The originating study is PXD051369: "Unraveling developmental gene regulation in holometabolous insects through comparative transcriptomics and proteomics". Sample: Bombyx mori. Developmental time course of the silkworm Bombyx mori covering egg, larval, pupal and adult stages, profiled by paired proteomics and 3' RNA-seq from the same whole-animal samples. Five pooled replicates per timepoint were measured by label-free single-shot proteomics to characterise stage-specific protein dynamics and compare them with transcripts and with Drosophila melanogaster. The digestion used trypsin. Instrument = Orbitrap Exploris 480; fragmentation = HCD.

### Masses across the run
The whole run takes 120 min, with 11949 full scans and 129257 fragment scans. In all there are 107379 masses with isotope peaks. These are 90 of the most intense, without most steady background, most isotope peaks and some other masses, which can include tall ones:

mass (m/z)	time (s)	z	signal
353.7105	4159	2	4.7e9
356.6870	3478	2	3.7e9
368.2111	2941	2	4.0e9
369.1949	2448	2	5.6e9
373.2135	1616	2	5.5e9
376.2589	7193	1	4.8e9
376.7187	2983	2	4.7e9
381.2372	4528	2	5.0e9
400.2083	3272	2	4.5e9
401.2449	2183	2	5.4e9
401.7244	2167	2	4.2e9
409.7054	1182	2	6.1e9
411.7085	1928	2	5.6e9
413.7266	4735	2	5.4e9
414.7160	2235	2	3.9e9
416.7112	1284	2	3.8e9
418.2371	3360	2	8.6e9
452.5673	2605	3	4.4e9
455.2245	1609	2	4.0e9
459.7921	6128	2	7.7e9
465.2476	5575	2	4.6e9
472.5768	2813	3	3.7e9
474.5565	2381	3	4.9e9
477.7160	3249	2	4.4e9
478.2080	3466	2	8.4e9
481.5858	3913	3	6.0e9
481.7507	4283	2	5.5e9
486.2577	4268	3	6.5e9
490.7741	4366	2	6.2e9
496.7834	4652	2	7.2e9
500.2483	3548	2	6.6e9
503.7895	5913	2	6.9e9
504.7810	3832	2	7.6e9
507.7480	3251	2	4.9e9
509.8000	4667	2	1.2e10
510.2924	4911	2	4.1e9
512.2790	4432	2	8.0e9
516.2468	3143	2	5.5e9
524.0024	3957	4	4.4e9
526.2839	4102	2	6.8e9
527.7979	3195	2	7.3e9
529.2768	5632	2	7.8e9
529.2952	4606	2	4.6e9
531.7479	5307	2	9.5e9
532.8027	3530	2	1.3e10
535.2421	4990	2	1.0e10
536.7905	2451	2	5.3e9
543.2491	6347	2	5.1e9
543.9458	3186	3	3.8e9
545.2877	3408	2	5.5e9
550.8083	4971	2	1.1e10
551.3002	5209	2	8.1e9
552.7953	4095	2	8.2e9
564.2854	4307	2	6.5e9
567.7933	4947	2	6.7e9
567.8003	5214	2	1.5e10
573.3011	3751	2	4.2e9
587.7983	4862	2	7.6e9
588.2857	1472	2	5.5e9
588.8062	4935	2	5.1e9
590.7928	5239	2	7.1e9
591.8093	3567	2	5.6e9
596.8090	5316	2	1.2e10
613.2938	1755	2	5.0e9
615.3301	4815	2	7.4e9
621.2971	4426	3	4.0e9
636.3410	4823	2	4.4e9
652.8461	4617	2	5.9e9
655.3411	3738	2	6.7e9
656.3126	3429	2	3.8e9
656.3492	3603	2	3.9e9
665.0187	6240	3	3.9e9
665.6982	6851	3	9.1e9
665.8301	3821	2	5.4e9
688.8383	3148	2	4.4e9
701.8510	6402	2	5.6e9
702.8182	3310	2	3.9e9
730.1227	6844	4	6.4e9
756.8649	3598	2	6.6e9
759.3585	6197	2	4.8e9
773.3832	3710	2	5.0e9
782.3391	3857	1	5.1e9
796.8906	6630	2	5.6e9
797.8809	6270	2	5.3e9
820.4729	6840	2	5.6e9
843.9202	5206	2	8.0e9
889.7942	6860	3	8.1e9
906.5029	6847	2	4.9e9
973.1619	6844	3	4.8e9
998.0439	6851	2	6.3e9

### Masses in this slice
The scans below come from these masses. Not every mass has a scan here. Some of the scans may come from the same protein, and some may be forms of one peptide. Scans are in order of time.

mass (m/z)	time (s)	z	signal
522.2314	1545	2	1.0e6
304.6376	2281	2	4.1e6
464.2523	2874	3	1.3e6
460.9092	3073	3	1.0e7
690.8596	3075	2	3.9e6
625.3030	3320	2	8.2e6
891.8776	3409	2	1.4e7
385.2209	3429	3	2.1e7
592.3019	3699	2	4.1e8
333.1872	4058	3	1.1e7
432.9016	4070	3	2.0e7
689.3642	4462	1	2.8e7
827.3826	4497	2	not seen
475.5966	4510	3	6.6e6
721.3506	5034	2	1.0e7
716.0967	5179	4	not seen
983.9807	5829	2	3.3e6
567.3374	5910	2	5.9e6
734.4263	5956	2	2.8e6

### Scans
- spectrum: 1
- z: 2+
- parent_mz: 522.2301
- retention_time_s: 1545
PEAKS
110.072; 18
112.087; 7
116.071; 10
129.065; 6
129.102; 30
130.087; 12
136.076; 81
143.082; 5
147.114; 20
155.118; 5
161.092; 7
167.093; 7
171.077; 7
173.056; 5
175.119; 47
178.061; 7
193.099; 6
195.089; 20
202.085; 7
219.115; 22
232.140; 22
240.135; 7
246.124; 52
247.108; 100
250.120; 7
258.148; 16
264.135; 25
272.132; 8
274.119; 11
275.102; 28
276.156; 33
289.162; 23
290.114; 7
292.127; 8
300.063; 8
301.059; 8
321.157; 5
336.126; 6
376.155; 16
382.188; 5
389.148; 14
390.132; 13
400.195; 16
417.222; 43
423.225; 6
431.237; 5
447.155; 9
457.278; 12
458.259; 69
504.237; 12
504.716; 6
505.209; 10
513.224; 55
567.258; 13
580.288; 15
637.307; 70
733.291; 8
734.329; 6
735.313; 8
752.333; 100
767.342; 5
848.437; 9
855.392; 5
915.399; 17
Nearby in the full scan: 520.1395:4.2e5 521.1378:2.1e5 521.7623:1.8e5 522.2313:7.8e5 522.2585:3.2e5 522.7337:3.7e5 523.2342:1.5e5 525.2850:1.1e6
Peak assignments: 112.087 -> R-NH3 immonium | 136.076 -> Y immonium | 173.056 -> DG internal | 175.119 -> y1 | 264.135 -> a2 | 272.132 -> y2-NH3 | 274.119 -> b2-H2O | 275.102 -> b2-NH3 | 289.162 -> y2 | 292.127 -> b2 | 389.148 -> b3-H2O | 390.132 -> b3-NH3 | 400.195 -> y3-NH3 | 417.222 -> y3 | 447.155 -> b4-NH3 | 513.224 -> parent-H2O++ | 580.288 -> y4 | 637.307 -> y5 | 734.329 -> y6-H2O | 735.313 -> y6-NH3 | 752.333 -> y6 | 915.399 -> y7
Potential peptides:
#1 QYDGYQNR	0.99
From: Glycosyl-phosphatidyl-inositol-anchored protein (693083, Q2F695)

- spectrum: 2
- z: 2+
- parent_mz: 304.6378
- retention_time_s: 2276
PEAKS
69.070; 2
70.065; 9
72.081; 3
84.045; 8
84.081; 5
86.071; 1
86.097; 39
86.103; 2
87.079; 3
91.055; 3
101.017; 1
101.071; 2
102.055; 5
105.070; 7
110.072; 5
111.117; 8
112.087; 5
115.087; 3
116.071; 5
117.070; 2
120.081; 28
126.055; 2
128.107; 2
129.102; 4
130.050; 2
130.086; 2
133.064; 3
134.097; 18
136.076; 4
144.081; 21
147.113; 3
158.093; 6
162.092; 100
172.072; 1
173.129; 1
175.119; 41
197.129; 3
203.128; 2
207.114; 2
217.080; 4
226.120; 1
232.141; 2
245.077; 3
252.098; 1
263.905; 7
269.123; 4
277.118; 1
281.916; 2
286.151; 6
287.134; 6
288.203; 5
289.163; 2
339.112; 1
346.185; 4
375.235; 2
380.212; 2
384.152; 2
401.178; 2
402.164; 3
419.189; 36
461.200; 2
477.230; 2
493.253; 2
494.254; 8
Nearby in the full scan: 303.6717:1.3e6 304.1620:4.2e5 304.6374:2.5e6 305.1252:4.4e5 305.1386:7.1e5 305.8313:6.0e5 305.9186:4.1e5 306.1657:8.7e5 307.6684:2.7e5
Peak assignments: no assignments
Potential peptides: unknown

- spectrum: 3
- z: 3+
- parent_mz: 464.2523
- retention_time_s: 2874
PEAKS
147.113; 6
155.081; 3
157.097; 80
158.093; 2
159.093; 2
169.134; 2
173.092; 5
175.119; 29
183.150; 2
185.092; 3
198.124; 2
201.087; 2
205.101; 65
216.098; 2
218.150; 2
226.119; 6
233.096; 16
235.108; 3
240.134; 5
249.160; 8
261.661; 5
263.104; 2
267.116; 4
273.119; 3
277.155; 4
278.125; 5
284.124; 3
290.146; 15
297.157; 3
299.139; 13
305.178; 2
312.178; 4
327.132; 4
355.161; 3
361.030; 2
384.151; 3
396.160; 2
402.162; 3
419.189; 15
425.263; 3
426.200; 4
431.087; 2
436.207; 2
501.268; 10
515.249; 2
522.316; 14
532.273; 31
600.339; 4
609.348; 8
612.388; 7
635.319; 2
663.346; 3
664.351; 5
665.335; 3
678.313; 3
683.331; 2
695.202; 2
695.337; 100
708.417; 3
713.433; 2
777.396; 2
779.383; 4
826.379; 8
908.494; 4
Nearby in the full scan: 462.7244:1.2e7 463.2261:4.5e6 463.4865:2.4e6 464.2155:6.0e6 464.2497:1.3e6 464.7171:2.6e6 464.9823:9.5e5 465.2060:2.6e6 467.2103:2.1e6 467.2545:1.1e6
Peak assignments: 158.093 -> y1-NH3 | 175.119 -> y1 | 240.134 -> b2-H2O | 261.661 -> y4++ | 305.178 -> y5++ | 312.178 -> y2 | 425.263 -> y3 | 522.316 -> y4 | 609.348 -> y5 | 683.331 -> b6 | 708.417 -> y6 | 908.494 -> y8
Potential peptides:
#1 EKPQAEVSPIHR	0.90
From: Small ribosomal subunit protein uS10 (RpS20, Q5UAM2)

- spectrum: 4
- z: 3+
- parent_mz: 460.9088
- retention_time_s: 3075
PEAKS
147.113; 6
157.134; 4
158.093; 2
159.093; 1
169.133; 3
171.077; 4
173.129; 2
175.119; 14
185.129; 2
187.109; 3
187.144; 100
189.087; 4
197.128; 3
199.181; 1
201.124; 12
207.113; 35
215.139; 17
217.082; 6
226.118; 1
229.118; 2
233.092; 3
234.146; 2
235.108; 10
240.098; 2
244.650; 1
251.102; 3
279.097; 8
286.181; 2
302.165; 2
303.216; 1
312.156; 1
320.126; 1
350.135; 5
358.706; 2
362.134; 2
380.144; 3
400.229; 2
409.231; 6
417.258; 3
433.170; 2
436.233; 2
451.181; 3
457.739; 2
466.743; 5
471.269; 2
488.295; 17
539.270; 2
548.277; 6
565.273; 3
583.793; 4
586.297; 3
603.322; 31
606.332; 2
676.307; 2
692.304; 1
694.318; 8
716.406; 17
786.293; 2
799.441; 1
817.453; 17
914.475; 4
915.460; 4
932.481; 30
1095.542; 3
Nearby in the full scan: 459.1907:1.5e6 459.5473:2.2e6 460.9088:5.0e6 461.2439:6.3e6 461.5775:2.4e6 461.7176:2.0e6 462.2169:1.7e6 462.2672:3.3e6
Peak assignments: 157.134 -> LA-CO internal | 158.093 -> y1-NH3 | 175.119 -> y1 | 185.129 -> LA internal | 187.144 -> a2 | 189.087 -> DT-CO internal | 197.128 -> b2-H2O | 201.124 -> LD-CO internal | 207.113 -> AY-CO internal | 215.139 -> b2 | 217.082 -> DT internal | 229.118 -> LD internal | 235.108 -> AY internal | 244.650 -> y4++ | 251.102 -> YD-CO internal | 279.097 -> YD internal | 302.165 -> y5++ | 303.216 -> y2 | 350.135 -> AYD internal | 358.706 -> y6++ | 362.134 -> YDT-H2O internal | 380.144 -> YDT internal | 400.229 -> y3-NH3 | 409.231 -> y7++ | 417.258 -> y3 | 451.181 -> AYDT internal | 457.739 -> y8-H2O++ | 466.743 -> y8++ | 471.269 -> y4-NH3 | 488.295 -> y4 | 539.270 -> y9-H2O++ | 548.277 -> y9++ | 583.793 -> y10++ | 586.297 -> y5-NH3 | 603.322 -> y5 | 716.406 -> y6 | 799.441 -> y7-H2O | 817.453 -> y7 | 914.475 -> y8-H2O | 915.460 -> y8-NH3 | 932.481 -> y8 | 1095.542 -> y9
Potential peptides:
#1 TLAYDTLDANKR	0.99
From: Glucosamine-6-phosphate isomerase (101746460, A0A8R2AKN6)

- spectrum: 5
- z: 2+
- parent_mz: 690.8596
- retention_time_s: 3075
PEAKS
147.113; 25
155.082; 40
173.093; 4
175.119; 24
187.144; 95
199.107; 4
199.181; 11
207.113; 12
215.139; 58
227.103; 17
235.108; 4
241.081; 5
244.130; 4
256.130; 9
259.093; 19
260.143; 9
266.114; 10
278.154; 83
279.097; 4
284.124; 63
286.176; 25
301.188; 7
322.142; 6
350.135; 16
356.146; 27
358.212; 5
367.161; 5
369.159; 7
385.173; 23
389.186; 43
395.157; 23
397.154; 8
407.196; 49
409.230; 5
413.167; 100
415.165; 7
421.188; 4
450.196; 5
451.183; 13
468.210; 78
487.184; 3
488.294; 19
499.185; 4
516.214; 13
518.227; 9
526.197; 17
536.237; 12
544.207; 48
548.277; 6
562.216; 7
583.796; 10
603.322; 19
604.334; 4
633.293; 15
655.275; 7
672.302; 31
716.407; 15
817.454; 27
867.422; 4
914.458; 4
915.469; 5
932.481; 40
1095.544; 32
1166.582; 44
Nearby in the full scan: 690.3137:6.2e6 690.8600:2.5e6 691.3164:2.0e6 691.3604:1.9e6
The same neutral mass as scan 4, at another charge and at about the same time. Recurring here: scan 4's y5, y6, y7, y7++, y8, y9, y9++ and y10++.
Peak assignments: 175.119 -> y1 | 187.144 -> a2 | 215.139 -> b2 | 286.176 -> b3 | 350.135 -> AYD internal | 409.230 -> y7++ | 451.183 -> AYDT internal | 488.294 -> y4 | 548.277 -> y9++ | 583.796 -> y10++ | 603.322 -> y5 | 716.407 -> y6 | 817.454 -> y7 | 932.481 -> y8 | 1095.544 -> y9 | 1166.582 -> y10
Potential peptides:
#1 TLAYDTLDANKR	0.99
From: Glucosamine-6-phosphate isomerase (101746460, A0A8R2AKN6)

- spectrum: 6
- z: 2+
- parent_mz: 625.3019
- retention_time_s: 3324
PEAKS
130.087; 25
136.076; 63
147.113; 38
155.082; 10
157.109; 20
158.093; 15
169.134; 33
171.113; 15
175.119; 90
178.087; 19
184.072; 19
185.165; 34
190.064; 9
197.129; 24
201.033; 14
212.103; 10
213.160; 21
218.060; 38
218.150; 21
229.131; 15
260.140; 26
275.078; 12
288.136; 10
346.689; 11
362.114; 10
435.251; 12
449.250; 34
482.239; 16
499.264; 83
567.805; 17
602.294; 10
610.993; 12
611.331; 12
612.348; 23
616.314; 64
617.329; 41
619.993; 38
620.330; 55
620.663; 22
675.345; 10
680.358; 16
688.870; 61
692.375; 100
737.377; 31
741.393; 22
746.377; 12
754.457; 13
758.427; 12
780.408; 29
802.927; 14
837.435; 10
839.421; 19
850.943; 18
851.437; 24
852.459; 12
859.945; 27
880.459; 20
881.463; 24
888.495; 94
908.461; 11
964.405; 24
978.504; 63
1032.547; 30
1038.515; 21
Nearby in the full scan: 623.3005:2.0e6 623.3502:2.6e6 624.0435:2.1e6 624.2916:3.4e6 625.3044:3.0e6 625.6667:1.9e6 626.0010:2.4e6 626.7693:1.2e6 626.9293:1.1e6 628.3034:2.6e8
Peak assignments: 136.076 -> Y immonium | 157.109 -> y1-H2O | 158.093 -> y1-NH3 | 175.119 -> y1 | 190.064 -> a2 | 218.060 -> b2 | 275.078 -> b3 | 346.689 -> y6++ | 362.114 -> b4 | 675.345 -> y6-NH3 | 692.375 -> y6 | 888.495 -> y8 | 1032.547 -> y10
Potential peptides:
#1 GC(+57.02)GSPVPGVYTR	0.90
From: trypsin (A0A8R2QYS1)
Further peaks fit a co-eluting peptide: RNLDIERPTYTNLNR, 3+, precursor 625.67. Ions: 499.264 -> b4 | 612.348 -> b5 | 741.393 -> b6 | 978.504 -> y8

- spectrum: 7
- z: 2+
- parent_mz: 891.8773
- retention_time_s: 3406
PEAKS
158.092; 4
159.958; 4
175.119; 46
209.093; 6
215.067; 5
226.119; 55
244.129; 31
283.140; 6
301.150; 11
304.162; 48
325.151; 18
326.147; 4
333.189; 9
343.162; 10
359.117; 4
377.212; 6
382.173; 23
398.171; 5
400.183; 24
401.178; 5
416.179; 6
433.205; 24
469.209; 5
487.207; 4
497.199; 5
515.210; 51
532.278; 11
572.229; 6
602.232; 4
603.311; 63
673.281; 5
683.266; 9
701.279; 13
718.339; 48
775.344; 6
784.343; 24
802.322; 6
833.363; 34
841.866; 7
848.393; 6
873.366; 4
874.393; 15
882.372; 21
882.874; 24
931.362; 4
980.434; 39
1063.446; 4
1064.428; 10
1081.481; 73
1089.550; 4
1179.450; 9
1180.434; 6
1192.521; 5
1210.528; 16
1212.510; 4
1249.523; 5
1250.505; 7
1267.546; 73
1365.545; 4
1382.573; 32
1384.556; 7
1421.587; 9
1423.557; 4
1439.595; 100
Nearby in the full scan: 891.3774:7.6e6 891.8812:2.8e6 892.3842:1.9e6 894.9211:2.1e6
Peak assignments: 158.092 -> y1-NH3 | 175.119 -> y1 | 244.129 -> DK internal | 301.150 -> DKG internal | 304.162 -> y2 | 326.147 -> b3-H2O | 401.178 -> b4 | 416.179 -> y3-NH3 | 433.205 -> y3 | 532.278 -> y4 | 603.311 -> y5 | 718.339 -> y6 | 775.344 -> y14-H2O++ | 784.343 -> y14++ | 833.363 -> y7 | 841.866 -> y15++ | 882.874 -> parent-H2O++ | 980.434 -> y8 | 1081.481 -> y9 | 1180.434 -> b11 | 1192.521 -> y10-H2O | 1210.528 -> y10 | 1267.546 -> y11 | 1365.545 -> y12-NH3 | 1382.573 -> y12 | 1421.587 -> y13-H2O | 1439.595 -> y13
Potential peptides:
#1 (+43.01)-GDKGDGETFDDAVEER	0.90
From: Histone-binding protein RBBP4-like N-terminal domain-containing protein (A0A8R2M7K3)

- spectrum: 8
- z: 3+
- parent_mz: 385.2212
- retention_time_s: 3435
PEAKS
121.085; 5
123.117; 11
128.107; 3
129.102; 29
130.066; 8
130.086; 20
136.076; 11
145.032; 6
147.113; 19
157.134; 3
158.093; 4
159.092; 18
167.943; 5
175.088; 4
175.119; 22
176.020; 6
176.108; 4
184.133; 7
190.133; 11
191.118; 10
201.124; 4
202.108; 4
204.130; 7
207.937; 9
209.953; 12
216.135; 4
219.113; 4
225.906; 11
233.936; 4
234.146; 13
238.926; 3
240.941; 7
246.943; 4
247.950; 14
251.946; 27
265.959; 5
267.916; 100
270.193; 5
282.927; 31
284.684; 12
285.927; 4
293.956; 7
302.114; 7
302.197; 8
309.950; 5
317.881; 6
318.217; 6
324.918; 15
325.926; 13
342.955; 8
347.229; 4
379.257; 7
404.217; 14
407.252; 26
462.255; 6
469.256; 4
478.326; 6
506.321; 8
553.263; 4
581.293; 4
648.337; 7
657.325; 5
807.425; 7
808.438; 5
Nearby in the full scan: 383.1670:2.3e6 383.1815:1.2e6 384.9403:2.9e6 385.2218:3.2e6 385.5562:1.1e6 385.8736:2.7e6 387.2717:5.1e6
Peak assignments: 129.102 -> y1-H2O | 130.086 -> y1-NH3 | 147.113 -> y1 | 159.092 -> W immonium | 204.130 -> b3++ | 216.135 -> y2-H2O | 234.146 -> y2 | 270.193 -> b2 | 347.229 -> y3 | 379.257 -> a3 | 404.217 -> b6++ | 407.252 -> b3 | 462.255 -> y4 | 478.326 -> a4 | 506.321 -> b4 | 648.337 -> y5 | 807.425 -> b6
Potential peptides:
#1 RLHVWDLSK	0.99
From: Histone-binding protein RBBP4-like N-terminal domain-containing protein (A0A8R2M7K3)

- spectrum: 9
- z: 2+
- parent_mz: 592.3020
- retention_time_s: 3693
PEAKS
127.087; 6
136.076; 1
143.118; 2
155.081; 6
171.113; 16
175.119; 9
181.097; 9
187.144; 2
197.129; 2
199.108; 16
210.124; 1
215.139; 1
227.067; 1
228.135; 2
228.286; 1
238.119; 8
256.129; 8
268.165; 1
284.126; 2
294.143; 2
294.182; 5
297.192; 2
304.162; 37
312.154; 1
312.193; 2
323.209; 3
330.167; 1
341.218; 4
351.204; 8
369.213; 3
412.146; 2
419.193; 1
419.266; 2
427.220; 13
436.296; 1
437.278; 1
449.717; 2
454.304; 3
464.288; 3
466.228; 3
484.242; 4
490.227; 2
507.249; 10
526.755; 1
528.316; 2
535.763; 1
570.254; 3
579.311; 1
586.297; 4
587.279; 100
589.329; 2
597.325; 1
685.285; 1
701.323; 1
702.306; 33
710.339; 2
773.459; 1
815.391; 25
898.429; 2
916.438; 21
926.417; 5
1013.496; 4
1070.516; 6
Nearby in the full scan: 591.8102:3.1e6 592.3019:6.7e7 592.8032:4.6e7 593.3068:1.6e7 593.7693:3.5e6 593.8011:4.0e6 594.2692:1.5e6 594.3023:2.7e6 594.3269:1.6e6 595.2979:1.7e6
Peak assignments: no assignments
Potential peptides: unidentified
A peptide near this m/z would explain some peaks: LGPTLDPANER, 2+, precursor 591.81. Ions: 171.113 -> b2 | 175.119 -> y1 | 268.165 -> b3 | 304.162 -> y2 | 369.213 -> b4 | 586.297 -> y5 | 597.325 -> b6 | 701.323 -> y6

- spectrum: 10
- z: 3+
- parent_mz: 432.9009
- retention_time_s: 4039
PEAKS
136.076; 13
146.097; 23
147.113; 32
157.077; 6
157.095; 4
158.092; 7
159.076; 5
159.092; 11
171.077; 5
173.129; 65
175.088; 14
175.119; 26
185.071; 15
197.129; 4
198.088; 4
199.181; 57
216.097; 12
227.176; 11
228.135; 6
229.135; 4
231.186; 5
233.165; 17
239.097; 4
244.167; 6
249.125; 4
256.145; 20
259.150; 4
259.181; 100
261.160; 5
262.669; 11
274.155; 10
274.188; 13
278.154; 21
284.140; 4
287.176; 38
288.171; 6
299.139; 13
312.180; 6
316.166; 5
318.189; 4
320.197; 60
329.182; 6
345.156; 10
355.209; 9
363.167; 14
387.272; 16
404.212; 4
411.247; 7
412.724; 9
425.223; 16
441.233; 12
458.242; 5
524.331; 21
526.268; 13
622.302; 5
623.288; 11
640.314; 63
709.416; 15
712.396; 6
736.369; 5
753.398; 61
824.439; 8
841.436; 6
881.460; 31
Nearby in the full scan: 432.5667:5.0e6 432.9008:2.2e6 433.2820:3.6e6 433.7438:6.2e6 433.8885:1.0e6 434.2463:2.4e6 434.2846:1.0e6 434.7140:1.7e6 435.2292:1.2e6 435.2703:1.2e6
Peak assignments: no assignments
Potential peptides: no reliable match

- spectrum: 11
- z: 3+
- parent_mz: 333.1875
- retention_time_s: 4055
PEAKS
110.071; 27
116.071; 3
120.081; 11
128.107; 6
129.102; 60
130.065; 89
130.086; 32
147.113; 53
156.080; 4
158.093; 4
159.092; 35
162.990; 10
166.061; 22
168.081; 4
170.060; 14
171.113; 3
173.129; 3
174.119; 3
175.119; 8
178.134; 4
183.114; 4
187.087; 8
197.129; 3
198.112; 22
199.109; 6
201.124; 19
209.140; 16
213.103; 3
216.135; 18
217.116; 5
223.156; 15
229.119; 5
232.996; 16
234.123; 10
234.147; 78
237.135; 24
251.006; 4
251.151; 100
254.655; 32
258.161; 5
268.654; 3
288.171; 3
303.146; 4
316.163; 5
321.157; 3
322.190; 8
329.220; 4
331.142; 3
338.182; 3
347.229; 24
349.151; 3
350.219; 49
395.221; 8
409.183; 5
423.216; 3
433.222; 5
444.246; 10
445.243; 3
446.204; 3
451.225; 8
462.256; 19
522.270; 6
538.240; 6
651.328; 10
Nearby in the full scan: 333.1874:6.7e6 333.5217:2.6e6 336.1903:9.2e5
Against scan 8, the neutral mass is about 156.10 Da lighter. Recurring here: scan 8's y1, y2, y3 and y4. Moved by the same mass: that scan's b3 to 251.151 (b2 here), b4 to 350.219 (b3 here), b6 to 651.328 (b5 here).
Peak assignments: 110.071 -> H immonium | 129.102 -> y1-H2O | 130.086 -> y1-NH3 | 147.113 -> y1 | 159.092 -> W immonium | 173.129 -> LS-CO internal | 174.119 -> y3++ | 183.114 -> LS-H2O internal | 201.124 -> LS internal | 209.140 -> HV-CO internal | 216.135 -> y2-H2O | 217.116 -> y2-NH3 | 223.156 -> a2 | 229.119 -> DL internal | 234.147 -> y2 | 237.135 -> HV internal | 251.151 -> b2 | 268.654 -> b4++ | 316.163 -> y5-NH3++ | 329.220 -> y3-H2O | 347.229 -> y3 | 350.219 -> b3 | 423.216 -> HVW internal | 444.246 -> y4-H2O | 462.256 -> y4 | 538.240 -> HVWD internal | 651.328 -> b5
Potential peptides:
#1 LHVWDLSK	0.99
From: Histone-binding protein RBBP4-like N-terminal domain-containing protein (A0A8R2M7K3)

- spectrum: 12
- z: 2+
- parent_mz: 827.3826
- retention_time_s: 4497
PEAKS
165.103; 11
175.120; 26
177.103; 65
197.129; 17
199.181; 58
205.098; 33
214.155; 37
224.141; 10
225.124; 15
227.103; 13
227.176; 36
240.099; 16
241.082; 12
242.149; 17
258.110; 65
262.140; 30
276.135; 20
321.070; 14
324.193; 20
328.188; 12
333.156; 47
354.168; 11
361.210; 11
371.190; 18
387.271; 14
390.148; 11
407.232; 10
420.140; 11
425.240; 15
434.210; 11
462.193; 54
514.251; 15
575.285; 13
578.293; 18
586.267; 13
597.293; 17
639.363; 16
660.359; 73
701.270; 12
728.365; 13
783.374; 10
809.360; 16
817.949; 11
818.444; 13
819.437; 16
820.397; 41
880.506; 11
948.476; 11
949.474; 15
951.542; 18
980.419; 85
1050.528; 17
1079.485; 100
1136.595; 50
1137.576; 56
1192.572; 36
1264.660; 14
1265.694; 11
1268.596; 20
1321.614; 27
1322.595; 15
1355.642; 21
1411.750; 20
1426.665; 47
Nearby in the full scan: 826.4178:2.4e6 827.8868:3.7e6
Peak assignments: 177.103 -> a2 | 205.098 -> b2 | 262.140 -> y2 | 333.156 -> b3 | 361.210 -> y3 | 371.190 -> QEI internal | 420.140 -> VC(+57.02)C(+57.02) internal | 514.251 -> PTTVD internal | 575.285 -> b5 | 660.359 -> y6 | 980.419 -> y8 | 1079.485 -> y9 | 1192.572 -> y10 | 1321.614 -> y11
Potential peptides:
#1 GFQEIVC(+57.02)C(+57.02)PTTVDK	0.99
From: trypsin (A0A8R2QYS1)

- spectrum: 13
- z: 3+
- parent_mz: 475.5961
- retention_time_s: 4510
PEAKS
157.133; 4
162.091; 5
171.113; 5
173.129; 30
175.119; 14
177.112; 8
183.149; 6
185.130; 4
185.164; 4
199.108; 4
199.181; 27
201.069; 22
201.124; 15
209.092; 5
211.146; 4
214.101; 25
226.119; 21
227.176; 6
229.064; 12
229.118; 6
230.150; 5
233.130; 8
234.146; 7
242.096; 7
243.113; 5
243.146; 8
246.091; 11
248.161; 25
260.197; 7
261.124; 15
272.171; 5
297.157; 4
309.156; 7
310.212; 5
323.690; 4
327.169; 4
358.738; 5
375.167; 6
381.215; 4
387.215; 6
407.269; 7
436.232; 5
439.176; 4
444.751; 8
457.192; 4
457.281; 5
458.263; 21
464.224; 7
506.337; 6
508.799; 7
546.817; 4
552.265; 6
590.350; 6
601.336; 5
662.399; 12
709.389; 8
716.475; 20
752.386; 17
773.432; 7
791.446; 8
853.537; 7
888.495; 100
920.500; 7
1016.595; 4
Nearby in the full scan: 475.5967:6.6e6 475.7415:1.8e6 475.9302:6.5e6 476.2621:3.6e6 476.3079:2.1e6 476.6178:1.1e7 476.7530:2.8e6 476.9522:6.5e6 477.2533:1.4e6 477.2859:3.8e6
Peak assignments: 229.064 -> b2-NH3 | 246.091 -> b2 | 260.197 -> y2 | 310.212 -> y5++ | 358.738 -> y6++ | 407.269 -> y3 | 506.337 -> y4 | 590.350 -> y10++ | 716.475 -> y6 | 853.537 -> y7
Potential peptides:
#1 MNPTQHPIVFLK	0.90
From: Modifier of mdg4 (100127127, A0A8R2QVR3)

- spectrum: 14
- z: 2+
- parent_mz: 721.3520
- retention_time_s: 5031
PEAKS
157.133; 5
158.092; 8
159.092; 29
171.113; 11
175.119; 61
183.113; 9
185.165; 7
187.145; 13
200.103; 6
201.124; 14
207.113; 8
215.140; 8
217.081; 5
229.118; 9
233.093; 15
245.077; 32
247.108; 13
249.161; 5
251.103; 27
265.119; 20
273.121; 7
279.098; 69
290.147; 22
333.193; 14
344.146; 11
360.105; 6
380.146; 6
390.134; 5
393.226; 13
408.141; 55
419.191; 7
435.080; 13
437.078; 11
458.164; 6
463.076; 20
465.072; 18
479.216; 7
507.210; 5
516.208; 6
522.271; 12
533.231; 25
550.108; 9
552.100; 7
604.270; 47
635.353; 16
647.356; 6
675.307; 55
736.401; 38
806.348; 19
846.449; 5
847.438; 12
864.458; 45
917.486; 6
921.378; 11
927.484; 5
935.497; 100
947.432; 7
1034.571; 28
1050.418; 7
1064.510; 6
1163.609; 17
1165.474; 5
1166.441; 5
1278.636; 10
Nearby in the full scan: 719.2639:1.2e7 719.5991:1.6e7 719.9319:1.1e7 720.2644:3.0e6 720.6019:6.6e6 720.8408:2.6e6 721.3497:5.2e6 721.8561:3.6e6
Peak assignments: 158.092 -> y1-NH3 | 171.113 -> VA internal | 175.119 -> y1 | 187.145 -> TL-CO internal | 200.103 -> AQ internal | 201.124 -> EV-CO internal | 215.140 -> TL internal | 217.081 -> DE-CO internal | 229.118 -> EV internal | 245.077 -> DE internal | 251.103 -> a2 | 279.098 -> b2 | 344.146 -> DEV internal | 380.146 -> a3 | 390.134 -> b3-H2O | 393.226 -> y3 | 408.141 -> b3 | 479.216 -> a4 | 507.210 -> b4 | 522.271 -> y4 | 635.353 -> y5 | 736.401 -> y6 | 846.449 -> y7-H2O | 847.438 -> y7-NH3 | 864.458 -> y7 | 917.486 -> y8-H2O | 935.497 -> y8 | 1034.571 -> y9 | 1163.609 -> y10 | 1278.636 -> y11
Potential peptides:
#1 YDEVAQTLEFAR	0.99
From: Glycosyl-phosphatidyl-inositol-anchored protein (693083, Q2F695)

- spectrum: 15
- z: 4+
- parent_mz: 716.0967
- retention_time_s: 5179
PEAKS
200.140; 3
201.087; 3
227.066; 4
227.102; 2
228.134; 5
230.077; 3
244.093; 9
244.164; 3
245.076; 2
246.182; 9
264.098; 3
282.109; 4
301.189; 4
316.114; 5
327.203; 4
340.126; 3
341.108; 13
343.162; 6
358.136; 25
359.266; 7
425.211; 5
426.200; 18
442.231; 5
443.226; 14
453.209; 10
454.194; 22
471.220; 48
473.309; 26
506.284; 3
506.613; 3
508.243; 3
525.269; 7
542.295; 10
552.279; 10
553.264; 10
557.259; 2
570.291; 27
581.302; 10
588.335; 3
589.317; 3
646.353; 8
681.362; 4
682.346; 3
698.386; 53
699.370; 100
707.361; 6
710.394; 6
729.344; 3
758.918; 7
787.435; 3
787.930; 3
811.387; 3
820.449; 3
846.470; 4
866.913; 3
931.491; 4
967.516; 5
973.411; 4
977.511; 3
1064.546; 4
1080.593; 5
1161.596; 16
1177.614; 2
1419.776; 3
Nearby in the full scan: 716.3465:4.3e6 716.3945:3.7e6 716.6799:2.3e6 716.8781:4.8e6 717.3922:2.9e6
Peak assignments: 200.140 -> y2-H2O | 301.189 -> y3-H2O | 506.284 -> y14+++ | 506.613 -> y14+++ isotope | 557.259 -> b5 | 588.335 -> y11-H2O++ | 707.361 -> y7 | 710.394 -> y13++ | 729.344 -> b7 | 758.918 -> y14++ | 787.435 -> y15++ | 787.930 -> y15++ isotope | 820.449 -> y8 | 967.516 -> y9 | 973.411 -> b9 | 1080.593 -> y10 | 1419.776 -> y13
Potential peptides:
#1 IGEEQTAEDAEDGPPELLFIHGGHTAK	0.90
From: Histone-binding protein RBBP4-like N-terminal domain-containing protein (A0A8R2M7K3)

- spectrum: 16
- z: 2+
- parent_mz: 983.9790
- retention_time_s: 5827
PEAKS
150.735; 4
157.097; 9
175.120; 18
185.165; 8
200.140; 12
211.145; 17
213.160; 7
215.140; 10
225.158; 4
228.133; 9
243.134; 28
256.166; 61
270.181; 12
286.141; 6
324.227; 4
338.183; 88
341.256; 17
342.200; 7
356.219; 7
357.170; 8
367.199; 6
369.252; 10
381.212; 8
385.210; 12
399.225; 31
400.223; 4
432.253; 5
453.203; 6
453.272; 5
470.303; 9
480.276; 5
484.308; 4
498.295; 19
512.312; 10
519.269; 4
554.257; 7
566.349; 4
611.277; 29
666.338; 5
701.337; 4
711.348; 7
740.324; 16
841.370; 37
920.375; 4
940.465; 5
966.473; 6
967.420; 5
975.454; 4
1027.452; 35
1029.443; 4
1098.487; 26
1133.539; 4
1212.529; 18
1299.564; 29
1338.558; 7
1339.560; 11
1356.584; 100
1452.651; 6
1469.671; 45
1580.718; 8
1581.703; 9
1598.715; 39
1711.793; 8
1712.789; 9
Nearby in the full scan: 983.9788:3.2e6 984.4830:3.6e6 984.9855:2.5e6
Peak assignments: 157.097 -> b2 | 175.120 -> y1 | 185.165 -> VI-CO internal | 213.160 -> VI internal | 215.140 -> IE-CO internal | 243.134 -> IE internal | 256.166 -> b3 | 270.181 -> GVI internal | 338.183 -> y2 | 341.256 -> a4 | 356.219 -> IEL internal | 369.252 -> b4 | 399.225 -> GVIE internal | 498.295 -> b5 | 554.257 -> y4 | 611.277 -> y5 | 740.324 -> y6 | 841.370 -> y7 | 1027.452 -> y8 | 1098.487 -> y9 | 1212.529 -> y10 | 1299.564 -> y11 | 1339.560 -> y12-NH3 | 1356.584 -> y12 | 1452.651 -> y13-NH3 | 1469.671 -> y13 | 1598.715 -> y14 | 1711.793 -> y15 | 1712.789 -> y15 isotope
Potential peptides:
#1 VGVIELGSNAWTEGTDYR	0.99
From: trypsin (A0A8R2QYS1)

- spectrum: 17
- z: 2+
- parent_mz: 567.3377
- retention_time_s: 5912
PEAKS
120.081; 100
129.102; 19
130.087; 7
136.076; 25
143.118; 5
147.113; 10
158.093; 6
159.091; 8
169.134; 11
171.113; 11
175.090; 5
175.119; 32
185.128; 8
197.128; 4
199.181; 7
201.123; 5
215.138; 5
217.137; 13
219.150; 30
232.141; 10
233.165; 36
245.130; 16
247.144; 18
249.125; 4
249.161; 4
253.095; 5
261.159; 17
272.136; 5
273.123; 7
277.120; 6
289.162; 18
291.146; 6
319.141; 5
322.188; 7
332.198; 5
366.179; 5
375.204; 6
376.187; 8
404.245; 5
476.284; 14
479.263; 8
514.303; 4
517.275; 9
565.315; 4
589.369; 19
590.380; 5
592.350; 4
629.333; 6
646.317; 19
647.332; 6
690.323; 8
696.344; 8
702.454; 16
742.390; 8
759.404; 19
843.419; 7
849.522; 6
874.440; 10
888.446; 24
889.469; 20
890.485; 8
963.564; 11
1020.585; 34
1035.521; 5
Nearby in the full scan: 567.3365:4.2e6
Peak assignments: 120.081 -> F immonium | 143.118 -> a2 | 158.093 -> y1-NH3 | 171.113 -> b2 | 175.119 -> y1 | 319.141 -> GGGF internal | 375.204 -> GGFL internal | 476.284 -> y4 | 589.369 -> y5 | 702.454 -> y6 | 849.522 -> y7 | 963.564 -> y9 | 1020.585 -> y10
Potential peptides:
#1 IGGGFLISTLR	0.99
From: Ubiquitin conjugation factor E4 A (A0A8R2QUK8)

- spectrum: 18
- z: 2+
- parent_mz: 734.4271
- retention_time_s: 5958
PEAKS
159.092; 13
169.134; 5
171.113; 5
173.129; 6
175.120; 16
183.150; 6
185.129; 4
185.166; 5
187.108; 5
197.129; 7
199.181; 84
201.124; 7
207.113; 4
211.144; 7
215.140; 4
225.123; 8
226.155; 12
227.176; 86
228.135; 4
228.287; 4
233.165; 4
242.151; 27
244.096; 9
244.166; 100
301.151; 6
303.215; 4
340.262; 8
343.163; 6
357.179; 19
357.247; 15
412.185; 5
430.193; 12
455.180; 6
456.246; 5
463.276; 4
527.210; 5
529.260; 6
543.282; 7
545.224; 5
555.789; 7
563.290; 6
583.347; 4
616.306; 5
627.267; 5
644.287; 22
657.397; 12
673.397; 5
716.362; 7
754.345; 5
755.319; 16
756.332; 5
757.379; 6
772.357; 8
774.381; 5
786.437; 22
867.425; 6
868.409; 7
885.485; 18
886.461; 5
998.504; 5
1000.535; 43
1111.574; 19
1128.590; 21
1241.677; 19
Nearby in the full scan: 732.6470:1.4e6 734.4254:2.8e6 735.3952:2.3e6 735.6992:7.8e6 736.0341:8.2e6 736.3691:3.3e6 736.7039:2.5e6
Peak assignments: 183.150 -> IP-CO internal | 199.181 -> a2 | 211.144 -> IP internal | 226.155 -> y2-H2O | 227.176 -> b2 | 242.151 -> LQ internal | 244.166 -> y2 | 301.151 -> SNV internal | 340.262 -> b3 | 343.163 -> QDV internal | 357.179 -> LQD internal | 357.247 -> y3 | 430.193 -> VESN internal | 456.246 -> LQDV internal | 555.789 -> y10-H2O++ | 583.347 -> b5 | 657.397 -> y6 | 786.437 -> y7 | 1000.535 -> y9 | 1111.574 -> y10-NH3 | 1128.590 -> y10 | 1241.677 -> y11
Potential peptides:
#1 LLLQDVESNVIPK	0.99
From: Ubiquitin conjugation factor E4 A (A0A8R2QUK8)

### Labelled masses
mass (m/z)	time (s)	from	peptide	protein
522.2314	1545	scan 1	QYDGYQNR	Glycosyl-phosphatidyl-inositol-anchored protein (Q2F695)
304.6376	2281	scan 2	unlabelled	-
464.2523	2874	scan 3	EKPQAEVSPIHR	RpS20
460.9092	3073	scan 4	TLAYDTLDANKR	Glucosamine-6-phosphate isomerase (A0A8R2AKN6)
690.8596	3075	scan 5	TLAYDTLDANKR	Glucosamine-6-phosphate isomerase (A0A8R2AKN6)
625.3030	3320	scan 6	GC(+57.02)GSPVPGVYTR	trypsin (A0A8R2QYS1)
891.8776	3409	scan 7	(+43.01)-GDKGDGETFDDAVEER	Histone-binding protein RBBP4-like N-terminal domain-containing protein (A0A8R2M7K3)
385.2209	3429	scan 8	RLHVWDLSK	Histone-binding protein RBBP4-like N-terminal domain-containing protein (A0A8R2M7K3)
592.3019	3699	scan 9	unlabelled	-
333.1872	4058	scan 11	LHVWDLSK	Histone-binding protein RBBP4-like N-terminal domain-containing protein (A0A8R2M7K3)
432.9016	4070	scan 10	unlabelled	-
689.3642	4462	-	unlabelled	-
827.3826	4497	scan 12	GFQEIVC(+57.02)C(+57.02)PTTVDK	trypsin (A0A8R2QYS1)
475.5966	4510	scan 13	MNPTQHPIVFLK	Modifier of mdg4 (A0A8R2QVR3)
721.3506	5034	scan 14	YDEVAQTLEFAR	Glycosyl-phosphatidyl-inositol-anchored protein (Q2F695)
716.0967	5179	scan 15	IGEEQTAEDAEDGPPELLFIHGGHTAK	Histone-binding protein RBBP4-like N-terminal domain-containing protein (A0A8R2M7K3)
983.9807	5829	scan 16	VGVIELGSNAWTEGTDYR	trypsin (A0A8R2QYS1)
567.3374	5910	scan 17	IGGGFLISTLR	Ubiquitin conjugation factor E4 A (A0A8R2QUK8)
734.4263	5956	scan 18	LLLQDVESNVIPK	Ubiquitin conjugation factor E4 A (A0A8R2QUK8)

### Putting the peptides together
- Scans 1 and 14: 2 peptides of Glycosyl-phosphatidyl-inositol-anchored protein (693083, Q2F695). These scans cover residues 67-78 and 536-543 of its 615 residues.
- Scans 6, 12 and 16: 3 peptides of trypsin (A0A8R2QYS1). These scans cover residues 68-81, 173-190 and 329-340 of its 357 residues.
- Scans 7, 8, 11 and 15: 4 peptides of Histone-binding protein RBBP4-like N-terminal domain-containing protein (A0A8R2M7K3). These scans cover residues 2-17 and 343-378 of its 432 residues.
- Scans 17 and 18: 2 peptides of Ubiquitin conjugation factor E4 A (A0A8R2QUK8). These scans cover residues 99-111 and 918-928 of its 1033 residues.